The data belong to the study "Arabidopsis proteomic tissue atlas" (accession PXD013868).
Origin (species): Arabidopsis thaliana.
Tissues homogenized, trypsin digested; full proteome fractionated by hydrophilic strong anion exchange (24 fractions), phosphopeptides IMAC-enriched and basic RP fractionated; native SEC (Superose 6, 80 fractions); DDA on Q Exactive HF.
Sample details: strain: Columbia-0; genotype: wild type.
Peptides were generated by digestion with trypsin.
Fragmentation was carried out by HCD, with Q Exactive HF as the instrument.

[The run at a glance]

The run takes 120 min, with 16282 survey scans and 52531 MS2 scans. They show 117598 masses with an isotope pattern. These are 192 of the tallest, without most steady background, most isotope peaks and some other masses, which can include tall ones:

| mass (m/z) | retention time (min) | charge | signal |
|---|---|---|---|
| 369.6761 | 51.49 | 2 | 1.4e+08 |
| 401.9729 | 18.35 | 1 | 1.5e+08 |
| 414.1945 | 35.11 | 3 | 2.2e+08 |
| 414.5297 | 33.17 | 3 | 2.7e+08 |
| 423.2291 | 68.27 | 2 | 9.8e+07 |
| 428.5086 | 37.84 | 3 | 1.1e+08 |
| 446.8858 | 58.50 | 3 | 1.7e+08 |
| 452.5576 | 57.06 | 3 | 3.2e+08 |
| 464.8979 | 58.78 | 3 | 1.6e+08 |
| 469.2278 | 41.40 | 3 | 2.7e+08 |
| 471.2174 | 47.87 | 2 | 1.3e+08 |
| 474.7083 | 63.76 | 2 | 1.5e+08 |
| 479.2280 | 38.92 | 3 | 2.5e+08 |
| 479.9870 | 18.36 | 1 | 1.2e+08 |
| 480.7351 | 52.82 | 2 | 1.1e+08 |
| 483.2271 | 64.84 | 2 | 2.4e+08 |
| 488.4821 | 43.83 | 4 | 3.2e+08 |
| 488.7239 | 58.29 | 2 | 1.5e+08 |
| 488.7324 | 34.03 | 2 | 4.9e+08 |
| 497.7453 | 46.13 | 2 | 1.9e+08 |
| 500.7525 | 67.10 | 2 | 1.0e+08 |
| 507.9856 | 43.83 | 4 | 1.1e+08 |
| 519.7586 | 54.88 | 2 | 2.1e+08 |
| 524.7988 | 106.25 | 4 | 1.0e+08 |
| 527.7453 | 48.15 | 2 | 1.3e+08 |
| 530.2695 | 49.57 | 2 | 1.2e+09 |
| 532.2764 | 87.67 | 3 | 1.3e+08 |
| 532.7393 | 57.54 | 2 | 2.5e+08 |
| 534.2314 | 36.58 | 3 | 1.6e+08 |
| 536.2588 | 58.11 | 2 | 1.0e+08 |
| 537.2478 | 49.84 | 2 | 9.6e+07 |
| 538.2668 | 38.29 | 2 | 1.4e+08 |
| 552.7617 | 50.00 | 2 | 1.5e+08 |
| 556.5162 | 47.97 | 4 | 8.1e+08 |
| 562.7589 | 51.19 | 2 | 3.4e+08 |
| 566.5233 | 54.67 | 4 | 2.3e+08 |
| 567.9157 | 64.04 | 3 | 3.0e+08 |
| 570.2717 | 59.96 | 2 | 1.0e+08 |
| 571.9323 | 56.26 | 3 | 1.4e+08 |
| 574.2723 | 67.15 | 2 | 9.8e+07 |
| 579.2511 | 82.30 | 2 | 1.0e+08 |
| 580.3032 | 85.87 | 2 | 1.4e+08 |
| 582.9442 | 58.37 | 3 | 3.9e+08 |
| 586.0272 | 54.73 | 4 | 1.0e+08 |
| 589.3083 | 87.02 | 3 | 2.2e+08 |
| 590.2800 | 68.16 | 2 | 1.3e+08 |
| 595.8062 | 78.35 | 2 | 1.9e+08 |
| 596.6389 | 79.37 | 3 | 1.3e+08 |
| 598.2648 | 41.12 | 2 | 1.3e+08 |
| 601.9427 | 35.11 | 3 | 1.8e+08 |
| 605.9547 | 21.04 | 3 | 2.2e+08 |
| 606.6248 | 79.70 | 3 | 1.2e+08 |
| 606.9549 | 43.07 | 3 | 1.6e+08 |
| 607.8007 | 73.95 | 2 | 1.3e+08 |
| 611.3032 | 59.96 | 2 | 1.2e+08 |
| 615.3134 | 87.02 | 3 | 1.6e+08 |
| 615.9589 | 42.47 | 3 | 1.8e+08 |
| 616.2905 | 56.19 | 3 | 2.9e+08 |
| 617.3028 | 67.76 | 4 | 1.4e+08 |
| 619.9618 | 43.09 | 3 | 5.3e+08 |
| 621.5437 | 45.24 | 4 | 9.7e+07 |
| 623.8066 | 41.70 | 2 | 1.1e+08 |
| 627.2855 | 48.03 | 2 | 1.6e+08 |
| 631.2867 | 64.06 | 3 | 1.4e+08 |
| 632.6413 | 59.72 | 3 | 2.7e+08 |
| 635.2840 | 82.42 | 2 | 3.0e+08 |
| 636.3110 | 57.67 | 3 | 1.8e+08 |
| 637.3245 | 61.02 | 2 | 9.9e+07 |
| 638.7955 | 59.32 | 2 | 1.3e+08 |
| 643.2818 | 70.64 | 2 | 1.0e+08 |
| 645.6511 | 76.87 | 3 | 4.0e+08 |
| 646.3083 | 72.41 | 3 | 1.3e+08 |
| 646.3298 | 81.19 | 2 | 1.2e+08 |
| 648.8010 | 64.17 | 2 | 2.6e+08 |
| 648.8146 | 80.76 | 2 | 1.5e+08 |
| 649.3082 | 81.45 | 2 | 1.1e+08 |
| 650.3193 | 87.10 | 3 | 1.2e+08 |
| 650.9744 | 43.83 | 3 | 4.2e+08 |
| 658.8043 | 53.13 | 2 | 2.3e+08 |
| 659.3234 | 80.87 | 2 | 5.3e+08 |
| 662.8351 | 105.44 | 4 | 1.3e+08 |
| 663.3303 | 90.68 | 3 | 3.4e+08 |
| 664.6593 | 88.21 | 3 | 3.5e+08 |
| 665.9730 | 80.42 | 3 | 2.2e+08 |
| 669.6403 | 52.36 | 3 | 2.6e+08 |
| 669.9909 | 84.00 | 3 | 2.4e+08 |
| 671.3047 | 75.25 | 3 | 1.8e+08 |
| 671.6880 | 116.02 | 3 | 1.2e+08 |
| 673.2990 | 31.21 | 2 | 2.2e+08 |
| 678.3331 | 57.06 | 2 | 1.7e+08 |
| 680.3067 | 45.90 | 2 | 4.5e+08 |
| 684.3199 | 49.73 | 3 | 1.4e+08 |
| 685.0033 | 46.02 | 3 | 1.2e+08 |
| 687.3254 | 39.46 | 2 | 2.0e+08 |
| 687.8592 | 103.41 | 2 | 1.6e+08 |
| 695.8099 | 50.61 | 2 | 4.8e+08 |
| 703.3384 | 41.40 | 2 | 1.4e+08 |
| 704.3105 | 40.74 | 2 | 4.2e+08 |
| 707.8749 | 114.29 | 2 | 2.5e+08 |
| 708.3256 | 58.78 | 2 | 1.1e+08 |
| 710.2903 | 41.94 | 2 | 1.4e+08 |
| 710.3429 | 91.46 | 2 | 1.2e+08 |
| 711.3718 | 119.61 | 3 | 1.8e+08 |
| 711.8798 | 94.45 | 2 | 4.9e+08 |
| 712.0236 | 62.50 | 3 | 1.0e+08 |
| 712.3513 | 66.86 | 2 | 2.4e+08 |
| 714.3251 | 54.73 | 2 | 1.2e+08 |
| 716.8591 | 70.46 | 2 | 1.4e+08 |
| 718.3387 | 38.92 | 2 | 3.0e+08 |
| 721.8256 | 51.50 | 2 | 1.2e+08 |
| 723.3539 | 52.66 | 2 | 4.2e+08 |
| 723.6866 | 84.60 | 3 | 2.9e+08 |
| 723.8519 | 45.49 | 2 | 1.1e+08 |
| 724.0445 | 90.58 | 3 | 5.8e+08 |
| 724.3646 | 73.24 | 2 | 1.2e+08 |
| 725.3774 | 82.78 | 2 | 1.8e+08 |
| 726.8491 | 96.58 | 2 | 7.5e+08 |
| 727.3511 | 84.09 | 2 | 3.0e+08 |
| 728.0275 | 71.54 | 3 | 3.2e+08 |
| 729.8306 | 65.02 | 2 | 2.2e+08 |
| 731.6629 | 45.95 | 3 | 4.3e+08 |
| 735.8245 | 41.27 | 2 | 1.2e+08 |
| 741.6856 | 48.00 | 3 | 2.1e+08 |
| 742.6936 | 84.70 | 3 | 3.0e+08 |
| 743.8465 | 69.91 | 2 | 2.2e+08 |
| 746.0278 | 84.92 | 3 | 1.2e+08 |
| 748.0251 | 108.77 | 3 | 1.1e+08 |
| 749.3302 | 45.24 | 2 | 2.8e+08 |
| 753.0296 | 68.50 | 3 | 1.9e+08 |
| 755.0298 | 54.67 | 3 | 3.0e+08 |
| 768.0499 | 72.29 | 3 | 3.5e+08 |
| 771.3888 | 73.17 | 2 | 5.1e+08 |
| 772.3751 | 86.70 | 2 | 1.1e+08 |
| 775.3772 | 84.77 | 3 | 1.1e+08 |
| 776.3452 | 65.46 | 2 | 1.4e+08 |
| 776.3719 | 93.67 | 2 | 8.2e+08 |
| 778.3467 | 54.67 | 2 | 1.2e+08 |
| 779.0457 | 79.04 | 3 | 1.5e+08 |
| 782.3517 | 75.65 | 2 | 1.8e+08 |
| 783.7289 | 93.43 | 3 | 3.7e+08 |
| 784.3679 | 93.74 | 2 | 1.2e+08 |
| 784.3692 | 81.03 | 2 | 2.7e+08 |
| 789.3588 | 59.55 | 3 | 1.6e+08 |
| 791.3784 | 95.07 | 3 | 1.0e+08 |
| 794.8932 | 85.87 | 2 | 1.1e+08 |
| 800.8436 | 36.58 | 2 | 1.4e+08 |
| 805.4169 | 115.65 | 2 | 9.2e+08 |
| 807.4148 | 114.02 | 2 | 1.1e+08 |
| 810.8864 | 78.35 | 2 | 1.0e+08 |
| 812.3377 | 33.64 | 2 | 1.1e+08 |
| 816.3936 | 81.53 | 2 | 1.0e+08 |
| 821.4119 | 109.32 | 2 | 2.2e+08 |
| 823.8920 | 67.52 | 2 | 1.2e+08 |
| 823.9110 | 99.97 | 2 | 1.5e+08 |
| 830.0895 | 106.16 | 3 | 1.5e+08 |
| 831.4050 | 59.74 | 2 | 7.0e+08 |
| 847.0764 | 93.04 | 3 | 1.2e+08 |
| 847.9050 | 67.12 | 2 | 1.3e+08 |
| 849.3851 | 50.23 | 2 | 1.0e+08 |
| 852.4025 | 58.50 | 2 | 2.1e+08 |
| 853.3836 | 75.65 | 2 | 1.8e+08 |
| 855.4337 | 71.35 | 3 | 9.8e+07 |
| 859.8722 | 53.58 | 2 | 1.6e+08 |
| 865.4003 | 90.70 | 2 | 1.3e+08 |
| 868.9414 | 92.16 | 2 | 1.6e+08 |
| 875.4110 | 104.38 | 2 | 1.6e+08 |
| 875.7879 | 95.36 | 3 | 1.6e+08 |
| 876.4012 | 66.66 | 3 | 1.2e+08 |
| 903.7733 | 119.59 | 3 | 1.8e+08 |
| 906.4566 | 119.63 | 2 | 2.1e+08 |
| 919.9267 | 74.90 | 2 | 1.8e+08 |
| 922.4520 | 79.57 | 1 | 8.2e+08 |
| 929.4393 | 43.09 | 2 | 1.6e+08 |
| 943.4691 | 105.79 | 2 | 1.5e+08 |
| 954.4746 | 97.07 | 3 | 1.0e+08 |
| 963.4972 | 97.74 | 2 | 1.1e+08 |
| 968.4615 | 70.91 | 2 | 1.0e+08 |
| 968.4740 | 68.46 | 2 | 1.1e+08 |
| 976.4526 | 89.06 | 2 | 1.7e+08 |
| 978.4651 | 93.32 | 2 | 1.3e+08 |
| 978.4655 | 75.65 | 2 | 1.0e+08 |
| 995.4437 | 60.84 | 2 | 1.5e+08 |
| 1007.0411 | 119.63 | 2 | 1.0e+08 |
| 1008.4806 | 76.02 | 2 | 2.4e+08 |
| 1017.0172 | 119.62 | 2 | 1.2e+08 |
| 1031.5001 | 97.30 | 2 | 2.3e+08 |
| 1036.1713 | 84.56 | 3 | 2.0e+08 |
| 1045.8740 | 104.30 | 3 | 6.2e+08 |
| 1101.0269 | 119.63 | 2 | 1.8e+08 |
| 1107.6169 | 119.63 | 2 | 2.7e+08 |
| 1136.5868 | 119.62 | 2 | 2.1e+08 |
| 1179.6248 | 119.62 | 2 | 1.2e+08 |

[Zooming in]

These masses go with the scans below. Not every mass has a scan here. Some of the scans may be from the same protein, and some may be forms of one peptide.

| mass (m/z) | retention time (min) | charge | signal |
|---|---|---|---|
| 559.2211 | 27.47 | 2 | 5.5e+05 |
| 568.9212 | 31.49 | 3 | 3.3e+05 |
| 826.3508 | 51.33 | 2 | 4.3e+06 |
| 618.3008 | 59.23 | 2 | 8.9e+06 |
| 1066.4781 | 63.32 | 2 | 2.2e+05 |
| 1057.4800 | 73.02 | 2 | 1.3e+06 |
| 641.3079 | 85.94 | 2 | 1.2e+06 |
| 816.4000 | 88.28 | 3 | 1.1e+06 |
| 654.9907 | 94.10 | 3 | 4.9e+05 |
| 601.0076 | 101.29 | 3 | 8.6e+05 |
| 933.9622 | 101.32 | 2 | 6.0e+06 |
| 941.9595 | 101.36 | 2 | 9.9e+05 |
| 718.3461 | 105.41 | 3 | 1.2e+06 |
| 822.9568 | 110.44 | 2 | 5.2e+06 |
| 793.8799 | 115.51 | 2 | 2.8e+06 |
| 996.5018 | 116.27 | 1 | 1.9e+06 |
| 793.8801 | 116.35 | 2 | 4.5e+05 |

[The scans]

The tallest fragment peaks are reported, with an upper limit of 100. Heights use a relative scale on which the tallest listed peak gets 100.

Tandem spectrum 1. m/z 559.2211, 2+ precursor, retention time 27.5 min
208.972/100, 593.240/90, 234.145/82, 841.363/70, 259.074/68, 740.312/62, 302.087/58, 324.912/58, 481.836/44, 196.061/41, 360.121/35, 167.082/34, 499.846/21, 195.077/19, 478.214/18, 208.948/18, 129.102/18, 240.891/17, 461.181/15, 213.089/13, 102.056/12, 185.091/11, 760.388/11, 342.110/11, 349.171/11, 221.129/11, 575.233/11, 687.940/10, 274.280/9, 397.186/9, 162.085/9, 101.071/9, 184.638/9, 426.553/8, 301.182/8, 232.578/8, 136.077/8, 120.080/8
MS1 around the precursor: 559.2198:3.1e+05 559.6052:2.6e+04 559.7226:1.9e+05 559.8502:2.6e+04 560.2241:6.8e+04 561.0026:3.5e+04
Sequence: EM(+15.99)TFDEDSK (confidence 0.99)
Identified fragments: 102.056 [a1], 120.080 [immonium F], 129.102 [y1-H2O], 213.089 [b2-CH4SO], 234.145 [y2], 259.074 [b2-H2O], 349.171 [y3], 360.121 [b3-H2O], 461.181 [y4-NH3], 478.214 [y4], 575.233 [y5-H2O], 593.240 [y5], 740.312 [y6], 841.363 [y7]

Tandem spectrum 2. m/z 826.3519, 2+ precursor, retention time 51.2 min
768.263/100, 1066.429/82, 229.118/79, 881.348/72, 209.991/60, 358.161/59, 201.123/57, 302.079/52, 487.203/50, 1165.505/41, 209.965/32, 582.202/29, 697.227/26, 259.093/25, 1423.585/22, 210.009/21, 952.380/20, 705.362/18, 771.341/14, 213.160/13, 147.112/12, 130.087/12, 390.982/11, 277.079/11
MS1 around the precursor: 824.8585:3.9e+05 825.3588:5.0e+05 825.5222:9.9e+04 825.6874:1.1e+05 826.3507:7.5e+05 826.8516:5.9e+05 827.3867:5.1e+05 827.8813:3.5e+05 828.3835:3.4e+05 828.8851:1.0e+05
Sequence: VEEEVNALADC(+57.02)C(+57.02)DK (confidence 0.99)
Identified fragments: 130.087 [y1-NH3], 147.112 [y1], 201.123 [a2], 229.118 [b2], 259.093 [int EE], 358.161 [b3], 487.203 [b4], 582.202 [y4], 697.227 [y5], 768.263 [y6], 881.348 [y7], 952.380 [y8], 1066.429 [y9], 1165.505 [y10], 1423.585 [y12]

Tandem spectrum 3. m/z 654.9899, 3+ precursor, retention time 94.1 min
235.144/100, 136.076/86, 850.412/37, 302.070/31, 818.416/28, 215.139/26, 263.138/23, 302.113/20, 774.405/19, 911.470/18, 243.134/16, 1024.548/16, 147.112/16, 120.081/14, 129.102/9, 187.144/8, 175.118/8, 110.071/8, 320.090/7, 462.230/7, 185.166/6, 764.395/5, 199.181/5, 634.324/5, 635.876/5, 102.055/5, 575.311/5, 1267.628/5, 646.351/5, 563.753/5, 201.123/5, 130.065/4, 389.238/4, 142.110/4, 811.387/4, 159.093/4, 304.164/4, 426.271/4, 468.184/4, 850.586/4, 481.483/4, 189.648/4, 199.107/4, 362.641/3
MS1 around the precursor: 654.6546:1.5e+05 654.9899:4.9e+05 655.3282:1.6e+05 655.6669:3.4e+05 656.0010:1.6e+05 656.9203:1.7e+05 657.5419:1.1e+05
Sequence: YVGDM(+15.99)LGWLHQALASER with an M+1 precursor (confidence 0.98)
Identified fragments: 102.055 [immonium E], 110.071 [immonium H], 136.076 [immonium Y], 159.093 [immonium W], 175.118 [y1], 235.144 [a2], 263.138 [b2], 304.164 [y2], 320.090 [int GDM(+15.99)], 462.230 [y4], 575.311 [y5], 634.324 [y11++], 646.351 [y6], 764.395 [y13++], 774.405 [y7], 818.416 [y15-CH4SO++], 850.412 [y15++], 911.470 [y8], 1024.548 [y9]

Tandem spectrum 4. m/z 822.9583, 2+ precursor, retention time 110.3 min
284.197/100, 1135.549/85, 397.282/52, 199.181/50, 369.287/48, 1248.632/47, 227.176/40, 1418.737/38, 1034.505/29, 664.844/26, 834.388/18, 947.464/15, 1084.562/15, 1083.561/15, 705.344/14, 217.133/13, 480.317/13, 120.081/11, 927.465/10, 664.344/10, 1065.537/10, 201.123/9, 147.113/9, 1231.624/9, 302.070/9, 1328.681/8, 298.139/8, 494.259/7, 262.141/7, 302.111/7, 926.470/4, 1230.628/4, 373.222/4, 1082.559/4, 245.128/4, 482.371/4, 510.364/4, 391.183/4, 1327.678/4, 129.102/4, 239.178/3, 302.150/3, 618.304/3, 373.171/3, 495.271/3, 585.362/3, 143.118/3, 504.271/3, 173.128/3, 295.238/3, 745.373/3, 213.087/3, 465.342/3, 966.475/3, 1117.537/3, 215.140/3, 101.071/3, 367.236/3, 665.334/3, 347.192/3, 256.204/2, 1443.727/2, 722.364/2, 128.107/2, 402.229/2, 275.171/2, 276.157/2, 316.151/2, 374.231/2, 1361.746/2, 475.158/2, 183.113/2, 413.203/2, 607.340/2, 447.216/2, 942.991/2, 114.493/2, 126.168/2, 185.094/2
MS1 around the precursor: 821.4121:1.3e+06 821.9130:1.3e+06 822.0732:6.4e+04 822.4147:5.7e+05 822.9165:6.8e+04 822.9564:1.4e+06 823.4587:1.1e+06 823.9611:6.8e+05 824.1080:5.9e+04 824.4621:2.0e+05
Sequence: ILGLITSLESNLEDK (confidence 0.50); alternatively LLGLITSLESNLEDK (confidence 0.50)
Leucine and isoleucine cannot be told apart here.
Identified fragments for the first candidate: 129.102 [y1-H2O], 147.113 [y1], 173.128 [int SL-CO], 183.113 [int SL-H2O], 199.181 [a2], 201.123 [int SL], 215.140 [int IT], 227.176 [b2], 256.204 [a3], 262.141 [y2], 284.197 [b3], 369.287 [a4], 373.171 [y3-H2O], 391.183 [y3], 397.282 [b4], 482.371 [a5], 504.271 [y4], 510.364 [b5], 618.304 [y5], 705.344 [y6], 834.388 [y7], 947.464 [y8], 1034.505 [y9], 1117.537 [y10-H2O], 1135.549 [y10], 1230.628 [y11-H2O], 1231.624 [y11-NH3], 1248.632 [y11], 1418.737 [y13]

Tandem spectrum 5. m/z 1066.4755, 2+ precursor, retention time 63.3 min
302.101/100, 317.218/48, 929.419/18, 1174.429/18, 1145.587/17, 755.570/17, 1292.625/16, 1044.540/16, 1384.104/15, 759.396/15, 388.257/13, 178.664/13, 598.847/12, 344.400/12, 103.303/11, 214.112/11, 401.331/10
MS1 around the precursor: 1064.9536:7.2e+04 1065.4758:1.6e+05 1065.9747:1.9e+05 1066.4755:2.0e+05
Sequence: WSYGTDQM(+15.99)TGIDDANAAAVK with an M+2 precursor (confidence 0.75); alternatively W(+15.99)SYGTDQMTGIDDANAAAVK with an M+2 precursor (confidence 0.05); alternatively WSYGTDQ(+0.98)M(+15.99)TGIDDANAAAVK with an M+1 precursor (confidence 0.05)
Identified fragments for the first candidate: 302.101 [int DDA], 317.218 [y3], 388.257 [y4], 759.396 [y8], 1044.540 [y11], 1145.587 [y12], 1292.625 [y13]

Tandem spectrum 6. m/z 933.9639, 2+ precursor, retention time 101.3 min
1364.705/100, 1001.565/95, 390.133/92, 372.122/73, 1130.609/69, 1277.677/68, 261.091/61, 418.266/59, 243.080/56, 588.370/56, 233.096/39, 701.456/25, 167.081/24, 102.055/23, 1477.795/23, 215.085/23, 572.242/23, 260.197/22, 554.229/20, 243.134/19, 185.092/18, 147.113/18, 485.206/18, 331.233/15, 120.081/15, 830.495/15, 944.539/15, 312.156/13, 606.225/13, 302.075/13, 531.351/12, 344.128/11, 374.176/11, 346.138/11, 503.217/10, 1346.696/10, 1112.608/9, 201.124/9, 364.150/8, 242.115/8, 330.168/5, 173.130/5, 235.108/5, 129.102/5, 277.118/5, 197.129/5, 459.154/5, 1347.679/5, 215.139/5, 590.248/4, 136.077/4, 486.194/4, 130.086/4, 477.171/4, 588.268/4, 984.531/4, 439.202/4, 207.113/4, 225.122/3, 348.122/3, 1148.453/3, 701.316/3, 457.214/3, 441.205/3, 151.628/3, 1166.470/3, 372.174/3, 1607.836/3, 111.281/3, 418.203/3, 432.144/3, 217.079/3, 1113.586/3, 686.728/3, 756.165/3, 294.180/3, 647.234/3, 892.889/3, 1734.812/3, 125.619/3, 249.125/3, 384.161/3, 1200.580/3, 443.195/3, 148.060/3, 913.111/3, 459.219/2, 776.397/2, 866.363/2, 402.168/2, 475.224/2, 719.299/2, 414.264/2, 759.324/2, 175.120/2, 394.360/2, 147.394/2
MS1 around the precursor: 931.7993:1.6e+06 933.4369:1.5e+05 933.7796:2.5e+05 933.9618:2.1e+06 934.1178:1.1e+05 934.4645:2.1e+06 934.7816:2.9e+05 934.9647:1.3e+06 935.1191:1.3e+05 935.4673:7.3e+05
Sequence: EMELSFEGNELGLSALK (confidence 0.99)
Identified fragments: 102.055 [a1], 120.081 [immonium F], 129.102 [y1-H2O], 130.086 [y1-NH3], 147.113 [y1], 173.130 [int LS-CO], 201.124 [int LS], 207.113 [int SF-CO], 215.139 [int EL-CO], 225.122 [int EL-H2O], 233.096 [a2], 235.108 [int SF], 243.080 [b2-H2O], 243.134 [int EL], 249.125 [int FE-CO], 260.197 [y2], 261.091 [b2], 277.118 [int FE], 312.156 [int ELS-H2O], 330.168 [int ELS], 331.233 [y3], 346.138 [int SFE-H2O], 364.150 [int SFE], 372.122 [b3-H2O], 374.176 [int MEL], 390.133 [b3], 418.266 [y4], 475.224 [a4], 485.206 [b4-H2O], 503.217 [b4], 531.351 [y5], 572.242 [b5-H2O], 588.370 [y6], 590.248 [b5], 701.456 [y7], 719.299 [b6-H2O], 830.495 [y8], 866.363 [b7], 944.539 [y9], 984.531 [y10-NH3], 1001.565 [y10], 1112.608 [y11-H2O], 1113.586 [y11-NH3], 1130.609 [y11], 1148.453 [b10-H2O], 1166.470 [b10], 1277.677 [y12], 1346.696 [y13-H2O], 1347.679 [y13-NH3], 1364.705 [y13], 1477.795 [y14]

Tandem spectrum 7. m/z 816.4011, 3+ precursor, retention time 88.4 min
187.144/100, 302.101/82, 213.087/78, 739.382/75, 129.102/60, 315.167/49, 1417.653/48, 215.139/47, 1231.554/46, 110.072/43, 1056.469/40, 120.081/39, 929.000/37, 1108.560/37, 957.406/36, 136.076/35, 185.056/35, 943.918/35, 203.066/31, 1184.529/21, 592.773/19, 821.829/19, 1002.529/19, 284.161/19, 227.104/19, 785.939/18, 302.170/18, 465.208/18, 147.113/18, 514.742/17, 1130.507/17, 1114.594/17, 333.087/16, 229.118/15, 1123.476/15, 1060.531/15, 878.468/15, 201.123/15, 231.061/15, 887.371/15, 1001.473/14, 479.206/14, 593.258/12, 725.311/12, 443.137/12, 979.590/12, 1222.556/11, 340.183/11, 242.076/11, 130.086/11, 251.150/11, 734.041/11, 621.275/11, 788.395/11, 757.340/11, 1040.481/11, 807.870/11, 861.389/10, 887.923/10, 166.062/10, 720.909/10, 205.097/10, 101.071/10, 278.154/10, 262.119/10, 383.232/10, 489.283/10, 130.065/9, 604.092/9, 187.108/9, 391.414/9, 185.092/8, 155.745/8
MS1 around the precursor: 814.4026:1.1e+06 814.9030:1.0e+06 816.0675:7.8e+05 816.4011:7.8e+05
Sequence: no reliable match

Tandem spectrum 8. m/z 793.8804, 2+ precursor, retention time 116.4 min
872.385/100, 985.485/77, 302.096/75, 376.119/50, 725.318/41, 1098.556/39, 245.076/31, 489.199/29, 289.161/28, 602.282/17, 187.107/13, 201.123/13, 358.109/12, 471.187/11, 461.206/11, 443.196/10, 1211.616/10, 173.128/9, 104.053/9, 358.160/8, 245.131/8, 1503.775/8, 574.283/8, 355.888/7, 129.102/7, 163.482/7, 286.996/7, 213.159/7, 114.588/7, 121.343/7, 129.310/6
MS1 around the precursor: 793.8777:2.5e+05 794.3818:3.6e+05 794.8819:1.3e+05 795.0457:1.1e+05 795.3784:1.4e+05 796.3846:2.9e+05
Sequence: EDMLLIFSSFDNR (confidence 0.99)
Identified fragments: 104.053 [immonium M], 245.076 [b2], 245.131 [int ML], 289.161 [y2], 358.109 [b3-H2O], 376.119 [b3], 461.206 [a4], 471.187 [b4-H2O], 489.199 [b4], 602.282 [b5], 725.318 [y6], 872.385 [y7], 985.485 [y8], 1098.556 [y9]

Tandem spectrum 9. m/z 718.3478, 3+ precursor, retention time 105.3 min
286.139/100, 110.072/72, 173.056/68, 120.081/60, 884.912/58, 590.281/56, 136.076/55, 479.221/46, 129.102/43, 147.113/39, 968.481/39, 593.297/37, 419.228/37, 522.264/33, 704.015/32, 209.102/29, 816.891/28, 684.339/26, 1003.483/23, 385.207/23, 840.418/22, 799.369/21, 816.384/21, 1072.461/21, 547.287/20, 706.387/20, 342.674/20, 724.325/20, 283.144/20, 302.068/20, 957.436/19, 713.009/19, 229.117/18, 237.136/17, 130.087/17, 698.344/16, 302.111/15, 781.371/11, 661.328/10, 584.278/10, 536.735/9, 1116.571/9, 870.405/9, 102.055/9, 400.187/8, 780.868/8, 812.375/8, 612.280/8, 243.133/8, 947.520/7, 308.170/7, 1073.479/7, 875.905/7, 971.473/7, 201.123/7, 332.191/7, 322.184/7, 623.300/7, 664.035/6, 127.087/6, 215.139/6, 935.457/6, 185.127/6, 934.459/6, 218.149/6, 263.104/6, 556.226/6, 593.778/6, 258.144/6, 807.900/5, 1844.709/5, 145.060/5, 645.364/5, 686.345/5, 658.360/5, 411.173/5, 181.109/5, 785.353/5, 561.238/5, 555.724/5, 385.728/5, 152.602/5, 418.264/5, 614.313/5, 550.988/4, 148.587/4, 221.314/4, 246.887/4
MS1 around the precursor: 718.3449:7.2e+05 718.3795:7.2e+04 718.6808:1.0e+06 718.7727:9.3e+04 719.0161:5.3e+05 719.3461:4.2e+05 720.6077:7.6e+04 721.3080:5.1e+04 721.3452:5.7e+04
Sequence: (+43.01)-ELVHALFDIDSADHQSNAK (confidence 0.90)
Identified fragments: 102.055 [immonium E], 110.072 [immonium H], 120.081 [immonium F], 129.102 [y1-H2O], 130.087 [y1-NH3], 145.060 [a1], 147.113 [y1], 173.056 [b1], 181.109 [int HA-CO], 185.127 [int AL], 201.123 [y2-NH3], 209.102 [int HA], 218.149 [y2], 229.117 [int DI], 237.136 [int VH], 258.144 [a2], 263.104 [int FD], 286.139 [b2], 308.170 [int VHA], 322.184 [int HAL], 332.191 [y3], 342.674 [y6++], 385.207 [b3], 400.187 [y7++], 419.228 [y4], 479.221 [y9++], 522.264 [b4], 536.735 [y10++], 547.287 [y5], 584.278 [y11-H2O++], 590.281 [y16+++], 593.297 [b5], 623.300 [y17+++], 684.339 [y6], 706.387 [b6], 724.325 [y13++], 780.868 [y14++], 781.371 [y14++ isotope], 799.369 [y7], 816.384 [y15++], 816.891 [y15++ isotope], 870.405 [y8], 875.905 [y16-H2O++], 884.912 [y16++], 957.436 [y9], 968.481 [b8], 1072.461 [y10]

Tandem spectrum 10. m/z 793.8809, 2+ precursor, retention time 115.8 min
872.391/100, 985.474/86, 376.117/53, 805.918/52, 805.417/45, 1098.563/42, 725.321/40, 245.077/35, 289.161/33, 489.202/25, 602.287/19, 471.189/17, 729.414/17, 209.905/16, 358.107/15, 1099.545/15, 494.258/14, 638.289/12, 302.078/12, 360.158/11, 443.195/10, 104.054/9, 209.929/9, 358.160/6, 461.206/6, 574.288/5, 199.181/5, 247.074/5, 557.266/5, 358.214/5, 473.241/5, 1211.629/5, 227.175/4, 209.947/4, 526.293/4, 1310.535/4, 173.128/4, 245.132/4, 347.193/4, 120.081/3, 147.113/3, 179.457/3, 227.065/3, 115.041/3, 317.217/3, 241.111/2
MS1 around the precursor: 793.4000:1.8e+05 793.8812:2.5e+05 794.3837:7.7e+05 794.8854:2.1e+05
Same precursor as scan 8. Shared peaks include scan 8's b3, b4, b5, y2, y6, y7, y8 and y9.
Sequence: EDMLLIFSSFDNR (confidence 0.99)
Identified fragments: 104.054 [immonium M], 120.081 [immonium F], 199.181 [int LL-CO], 227.065 [b2-H2O], 227.175 [int LL], 245.077 [b2], 245.132 [int ML], 247.074 [int DM], 289.161 [y2], 358.107 [b3-H2O], 358.214 [int MLL], 360.158 [int DML], 376.117 [b3], 461.206 [a4], 471.189 [b4-H2O], 473.241 [int DMLL], 489.202 [b4], 574.288 [a5], 602.287 [b5], 638.289 [y5], 725.321 [y6], 872.391 [y7], 985.474 [y8], 1098.563 [y9]

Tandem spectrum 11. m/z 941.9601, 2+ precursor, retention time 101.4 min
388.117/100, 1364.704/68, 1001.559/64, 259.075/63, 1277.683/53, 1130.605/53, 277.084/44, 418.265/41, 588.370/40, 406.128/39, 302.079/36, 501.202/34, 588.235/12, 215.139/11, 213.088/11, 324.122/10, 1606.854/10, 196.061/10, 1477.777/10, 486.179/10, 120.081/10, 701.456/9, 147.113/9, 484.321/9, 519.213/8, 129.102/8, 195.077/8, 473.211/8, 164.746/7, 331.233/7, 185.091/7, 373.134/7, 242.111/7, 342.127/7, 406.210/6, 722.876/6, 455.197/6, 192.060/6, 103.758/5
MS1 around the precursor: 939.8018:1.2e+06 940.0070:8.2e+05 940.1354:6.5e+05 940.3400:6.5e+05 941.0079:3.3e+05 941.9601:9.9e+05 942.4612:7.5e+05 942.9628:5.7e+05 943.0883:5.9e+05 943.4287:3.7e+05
Relative to scan 6, this peptide measures about 15.99 Da heavier. Recurring here: that scan's y4, y6, y7, y10, y11, y12, y13 and y14. Moved by the same mass: that scan's b2 to 277.084, b3 to 406.128, b4 to 519.213.
Sequence: EM(+15.99)ELSFEGNELGLSALK (confidence 0.99)
Identified fragments: 120.081 [immonium F], 129.102 [y1-H2O], 147.113 [y1], 213.088 [b2-CH4SO], 259.075 [b2-H2O], 277.084 [b2], 331.233 [y3], 342.127 [b3-CH4SO], 388.117 [b3-H2O], 406.128 [b3], 418.265 [y4], 501.202 [b4-H2O], 519.213 [b4], 588.235 [b5-H2O], 588.370 [y6], 701.456 [y7], 1001.559 [y10], 1130.605 [y11], 1277.683 [y12], 1364.704 [y13], 1477.777 [y14]

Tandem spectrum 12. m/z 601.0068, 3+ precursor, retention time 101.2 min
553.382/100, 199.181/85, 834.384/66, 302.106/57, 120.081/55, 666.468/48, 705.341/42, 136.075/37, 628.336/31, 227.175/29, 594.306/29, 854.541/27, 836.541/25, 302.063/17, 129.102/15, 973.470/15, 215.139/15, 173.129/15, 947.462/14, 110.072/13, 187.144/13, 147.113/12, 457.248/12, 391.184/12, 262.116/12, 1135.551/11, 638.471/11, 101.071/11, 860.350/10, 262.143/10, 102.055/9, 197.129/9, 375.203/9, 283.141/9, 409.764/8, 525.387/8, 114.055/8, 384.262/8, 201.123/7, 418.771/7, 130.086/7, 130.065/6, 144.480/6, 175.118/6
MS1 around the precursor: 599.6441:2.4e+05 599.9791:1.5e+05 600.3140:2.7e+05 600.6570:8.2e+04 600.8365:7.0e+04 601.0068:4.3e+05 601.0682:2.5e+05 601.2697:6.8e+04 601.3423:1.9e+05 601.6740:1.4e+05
Sequence: RILGLITSLESNLEDK (confidence 0.50); alternatively RLLGLITSLESNLEDK (confidence 0.50)
Leucine and isoleucine cannot be told apart here.
Identified fragments for the first candidate: 102.055 [immonium E], 129.102 [y1-H2O], 130.086 [y1-NH3], 147.113 [y1], 173.129 [int SL-CO], 187.144 [int IT-CO], 197.129 [int IT-H2O], 199.181 [int IL-CO], 201.123 [int SL], 215.139 [int IT], 227.175 [int IL], 262.143 [y2], 384.262 [b7++], 391.184 [y3], 418.771 [b8-H2O++], 525.387 [a5], 553.382 [b5], 638.471 [a6], 666.468 [b6], 705.341 [y6], 834.384 [y7], 836.541 [b8-H2O], 854.541 [b8], 947.462 [y8], 1135.551 [y10]

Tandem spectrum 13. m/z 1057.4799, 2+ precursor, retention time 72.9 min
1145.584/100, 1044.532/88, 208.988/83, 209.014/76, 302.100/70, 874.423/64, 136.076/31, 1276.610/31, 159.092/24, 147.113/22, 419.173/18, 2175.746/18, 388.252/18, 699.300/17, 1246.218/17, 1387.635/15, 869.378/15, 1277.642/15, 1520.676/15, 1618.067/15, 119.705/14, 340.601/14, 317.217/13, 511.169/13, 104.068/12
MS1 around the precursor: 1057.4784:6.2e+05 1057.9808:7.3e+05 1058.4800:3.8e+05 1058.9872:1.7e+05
Sequence: WSYGTDQMTGIDDANAAAVK (confidence 0.90)
Identified fragments: 136.076 [immonium Y], 147.113 [y1], 159.092 [immonium W], 302.100 [int DDA], 317.217 [y3], 388.252 [y4], 419.173 [b3-H2O], 874.423 [y9], 1044.532 [y11], 1145.584 [y12], 1276.610 [y13], 1387.635 [y14-NH3]

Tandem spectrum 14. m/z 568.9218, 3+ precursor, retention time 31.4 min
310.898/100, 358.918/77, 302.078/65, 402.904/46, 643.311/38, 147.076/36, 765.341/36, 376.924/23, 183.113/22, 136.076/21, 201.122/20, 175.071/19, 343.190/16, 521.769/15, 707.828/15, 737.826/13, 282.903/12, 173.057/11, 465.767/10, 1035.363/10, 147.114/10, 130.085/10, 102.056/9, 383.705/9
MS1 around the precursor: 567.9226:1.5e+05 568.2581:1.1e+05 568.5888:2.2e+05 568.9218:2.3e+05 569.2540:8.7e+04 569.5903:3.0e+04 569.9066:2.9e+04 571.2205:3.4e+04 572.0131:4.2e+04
Sequence: SSDENEELDQERPR with an M+1 precursor (confidence 0.90)
Identified fragments: 102.056 [immonium E], 147.076 [a2], 175.071 [b2], 343.190 [y5++], 521.769 [y8++], 643.311 [y10++], 707.828 [y11++], 765.341 [y12++]

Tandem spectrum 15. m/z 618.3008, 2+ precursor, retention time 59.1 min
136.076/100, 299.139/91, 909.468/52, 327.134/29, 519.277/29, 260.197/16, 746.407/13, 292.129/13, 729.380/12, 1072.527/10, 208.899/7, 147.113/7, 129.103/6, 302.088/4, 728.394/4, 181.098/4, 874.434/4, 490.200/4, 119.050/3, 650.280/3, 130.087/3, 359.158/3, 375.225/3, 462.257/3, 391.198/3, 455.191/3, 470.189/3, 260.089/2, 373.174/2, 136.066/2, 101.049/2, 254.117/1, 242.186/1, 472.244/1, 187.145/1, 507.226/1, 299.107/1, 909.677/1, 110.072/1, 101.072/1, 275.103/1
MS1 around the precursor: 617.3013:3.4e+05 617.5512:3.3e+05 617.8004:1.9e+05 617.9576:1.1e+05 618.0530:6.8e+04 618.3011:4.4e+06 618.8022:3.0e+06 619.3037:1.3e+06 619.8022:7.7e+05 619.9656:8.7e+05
Sequence: YYYQVGSDLK (confidence 0.99)
Identified fragments: 101.072 [immonium Q], 129.103 [y1-H2O], 130.087 [y1-NH3], 136.076 [immonium Y], 147.113 [y1], 242.186 [y2-H2O], 260.089 [int GSD], 260.197 [y2], 292.129 [int YQ], 299.139 [a2], 327.134 [b2], 359.158 [int VGSD], 373.174 [int GSDL], 375.225 [y3], 391.198 [int YQV], 455.191 [int YYQ], 462.257 [y4], 490.200 [b3], 519.277 [y5], 728.394 [y7-H2O], 729.380 [y7-NH3], 746.407 [y7], 909.468 [y8], 1072.527 [y9]

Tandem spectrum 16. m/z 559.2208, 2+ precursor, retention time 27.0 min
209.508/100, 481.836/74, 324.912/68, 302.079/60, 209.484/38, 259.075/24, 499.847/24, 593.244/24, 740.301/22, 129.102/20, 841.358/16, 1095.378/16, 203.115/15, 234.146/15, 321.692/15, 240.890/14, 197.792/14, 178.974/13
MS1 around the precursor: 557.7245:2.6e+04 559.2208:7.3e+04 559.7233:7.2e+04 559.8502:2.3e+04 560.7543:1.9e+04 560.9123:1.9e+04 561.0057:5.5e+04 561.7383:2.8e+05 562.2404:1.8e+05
The same precursor as scan 1. Recurring here: that scan's y2, y5, y6 and y7.
Sequence: EM(+15.99)TFDEDSK (confidence 0.99)
Identified fragments: 129.102 [y1-H2O], 234.146 [y2], 259.075 [b2-H2O], 593.244 [y5], 740.301 [y6], 841.358 [y7]

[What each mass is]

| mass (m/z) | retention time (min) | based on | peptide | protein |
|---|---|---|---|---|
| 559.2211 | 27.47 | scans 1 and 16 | EM(+15.99)TFDEDSK | Glutamyl-tRNA reductase (A0A7G2EGJ3) |
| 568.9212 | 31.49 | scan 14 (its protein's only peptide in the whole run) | SSDENEELDQERPR with an M+1 precursor | PICBP (rests on one peptide) |
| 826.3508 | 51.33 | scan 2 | VEEEVNALADC(+57.02)C(+57.02)DK | COG6 |
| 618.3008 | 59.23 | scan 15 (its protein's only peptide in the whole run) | YYYQVGSDLK | PAP9 (rests on one peptide) |
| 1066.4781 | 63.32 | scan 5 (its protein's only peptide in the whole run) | WSYGTDQM(+15.99)TGIDDANAAAVK with an M+2 precursor (modification uncertain) | PICBP (rests on one peptide) |
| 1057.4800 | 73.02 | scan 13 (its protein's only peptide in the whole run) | WSYGTDQMTGIDDANAAAVK | PICBP (rests on one peptide) |
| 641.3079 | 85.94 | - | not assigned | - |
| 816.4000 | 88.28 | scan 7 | not assigned | - |
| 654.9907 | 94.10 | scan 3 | YVGDM(+15.99)LGWLHQALASER with an M+1 precursor | COG6 |
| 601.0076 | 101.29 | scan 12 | RILGLITSLESNLEDK (I or L uncertain) | EXO70F1 |
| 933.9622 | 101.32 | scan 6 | EMELSFEGNELGLSALK | Glutamyl-tRNA reductase (A0A7G2EGJ3) |
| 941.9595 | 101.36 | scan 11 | EM(+15.99)ELSFEGNELGLSALK | Glutamyl-tRNA reductase (A0A7G2EGJ3) |
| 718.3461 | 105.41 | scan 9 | (+43.01)-ELVHALFDIDSADHQSNAK | COG6 |
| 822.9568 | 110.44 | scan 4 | ILGLITSLESNLEDK (I or L uncertain) | EXO70F1 |
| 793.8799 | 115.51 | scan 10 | EDMLLIFSSFDNR | EXO70F1 |
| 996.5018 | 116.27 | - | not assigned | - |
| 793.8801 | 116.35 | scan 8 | EDMLLIFSSFDNR | EXO70F1 |

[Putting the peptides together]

- Scans 1, 6, 11 and 16: 2 peptides of Glutamyl-tRNA reductase (AT9943_LOCUS8175, A0A7G2EGJ3). These scans cover residues 641-657 and 775-783 of its 1151 residues.
- Scans 2, 3 and 9: 3 peptides of Conserved oligomeric Golgi complex subunit 6 (COG6, Q6NMI3). These scans cover residues 79-92 and 280-315 of its 680 residues.
- Scans 4, 8, 10 and 12: 3 peptides of Exocyst subunit Exo70 family protein (EXO70F1, F4K8Y6). These scans cover residues 45-57 and 482-497 of its 683 residues.
- Scans 5, 13 and 14: 2 peptides of Calmodulin binding protein PICBP (PICBP, A0A1P8BH59). These scans cover residues 84-97 and 784-803 of its 1488 residues.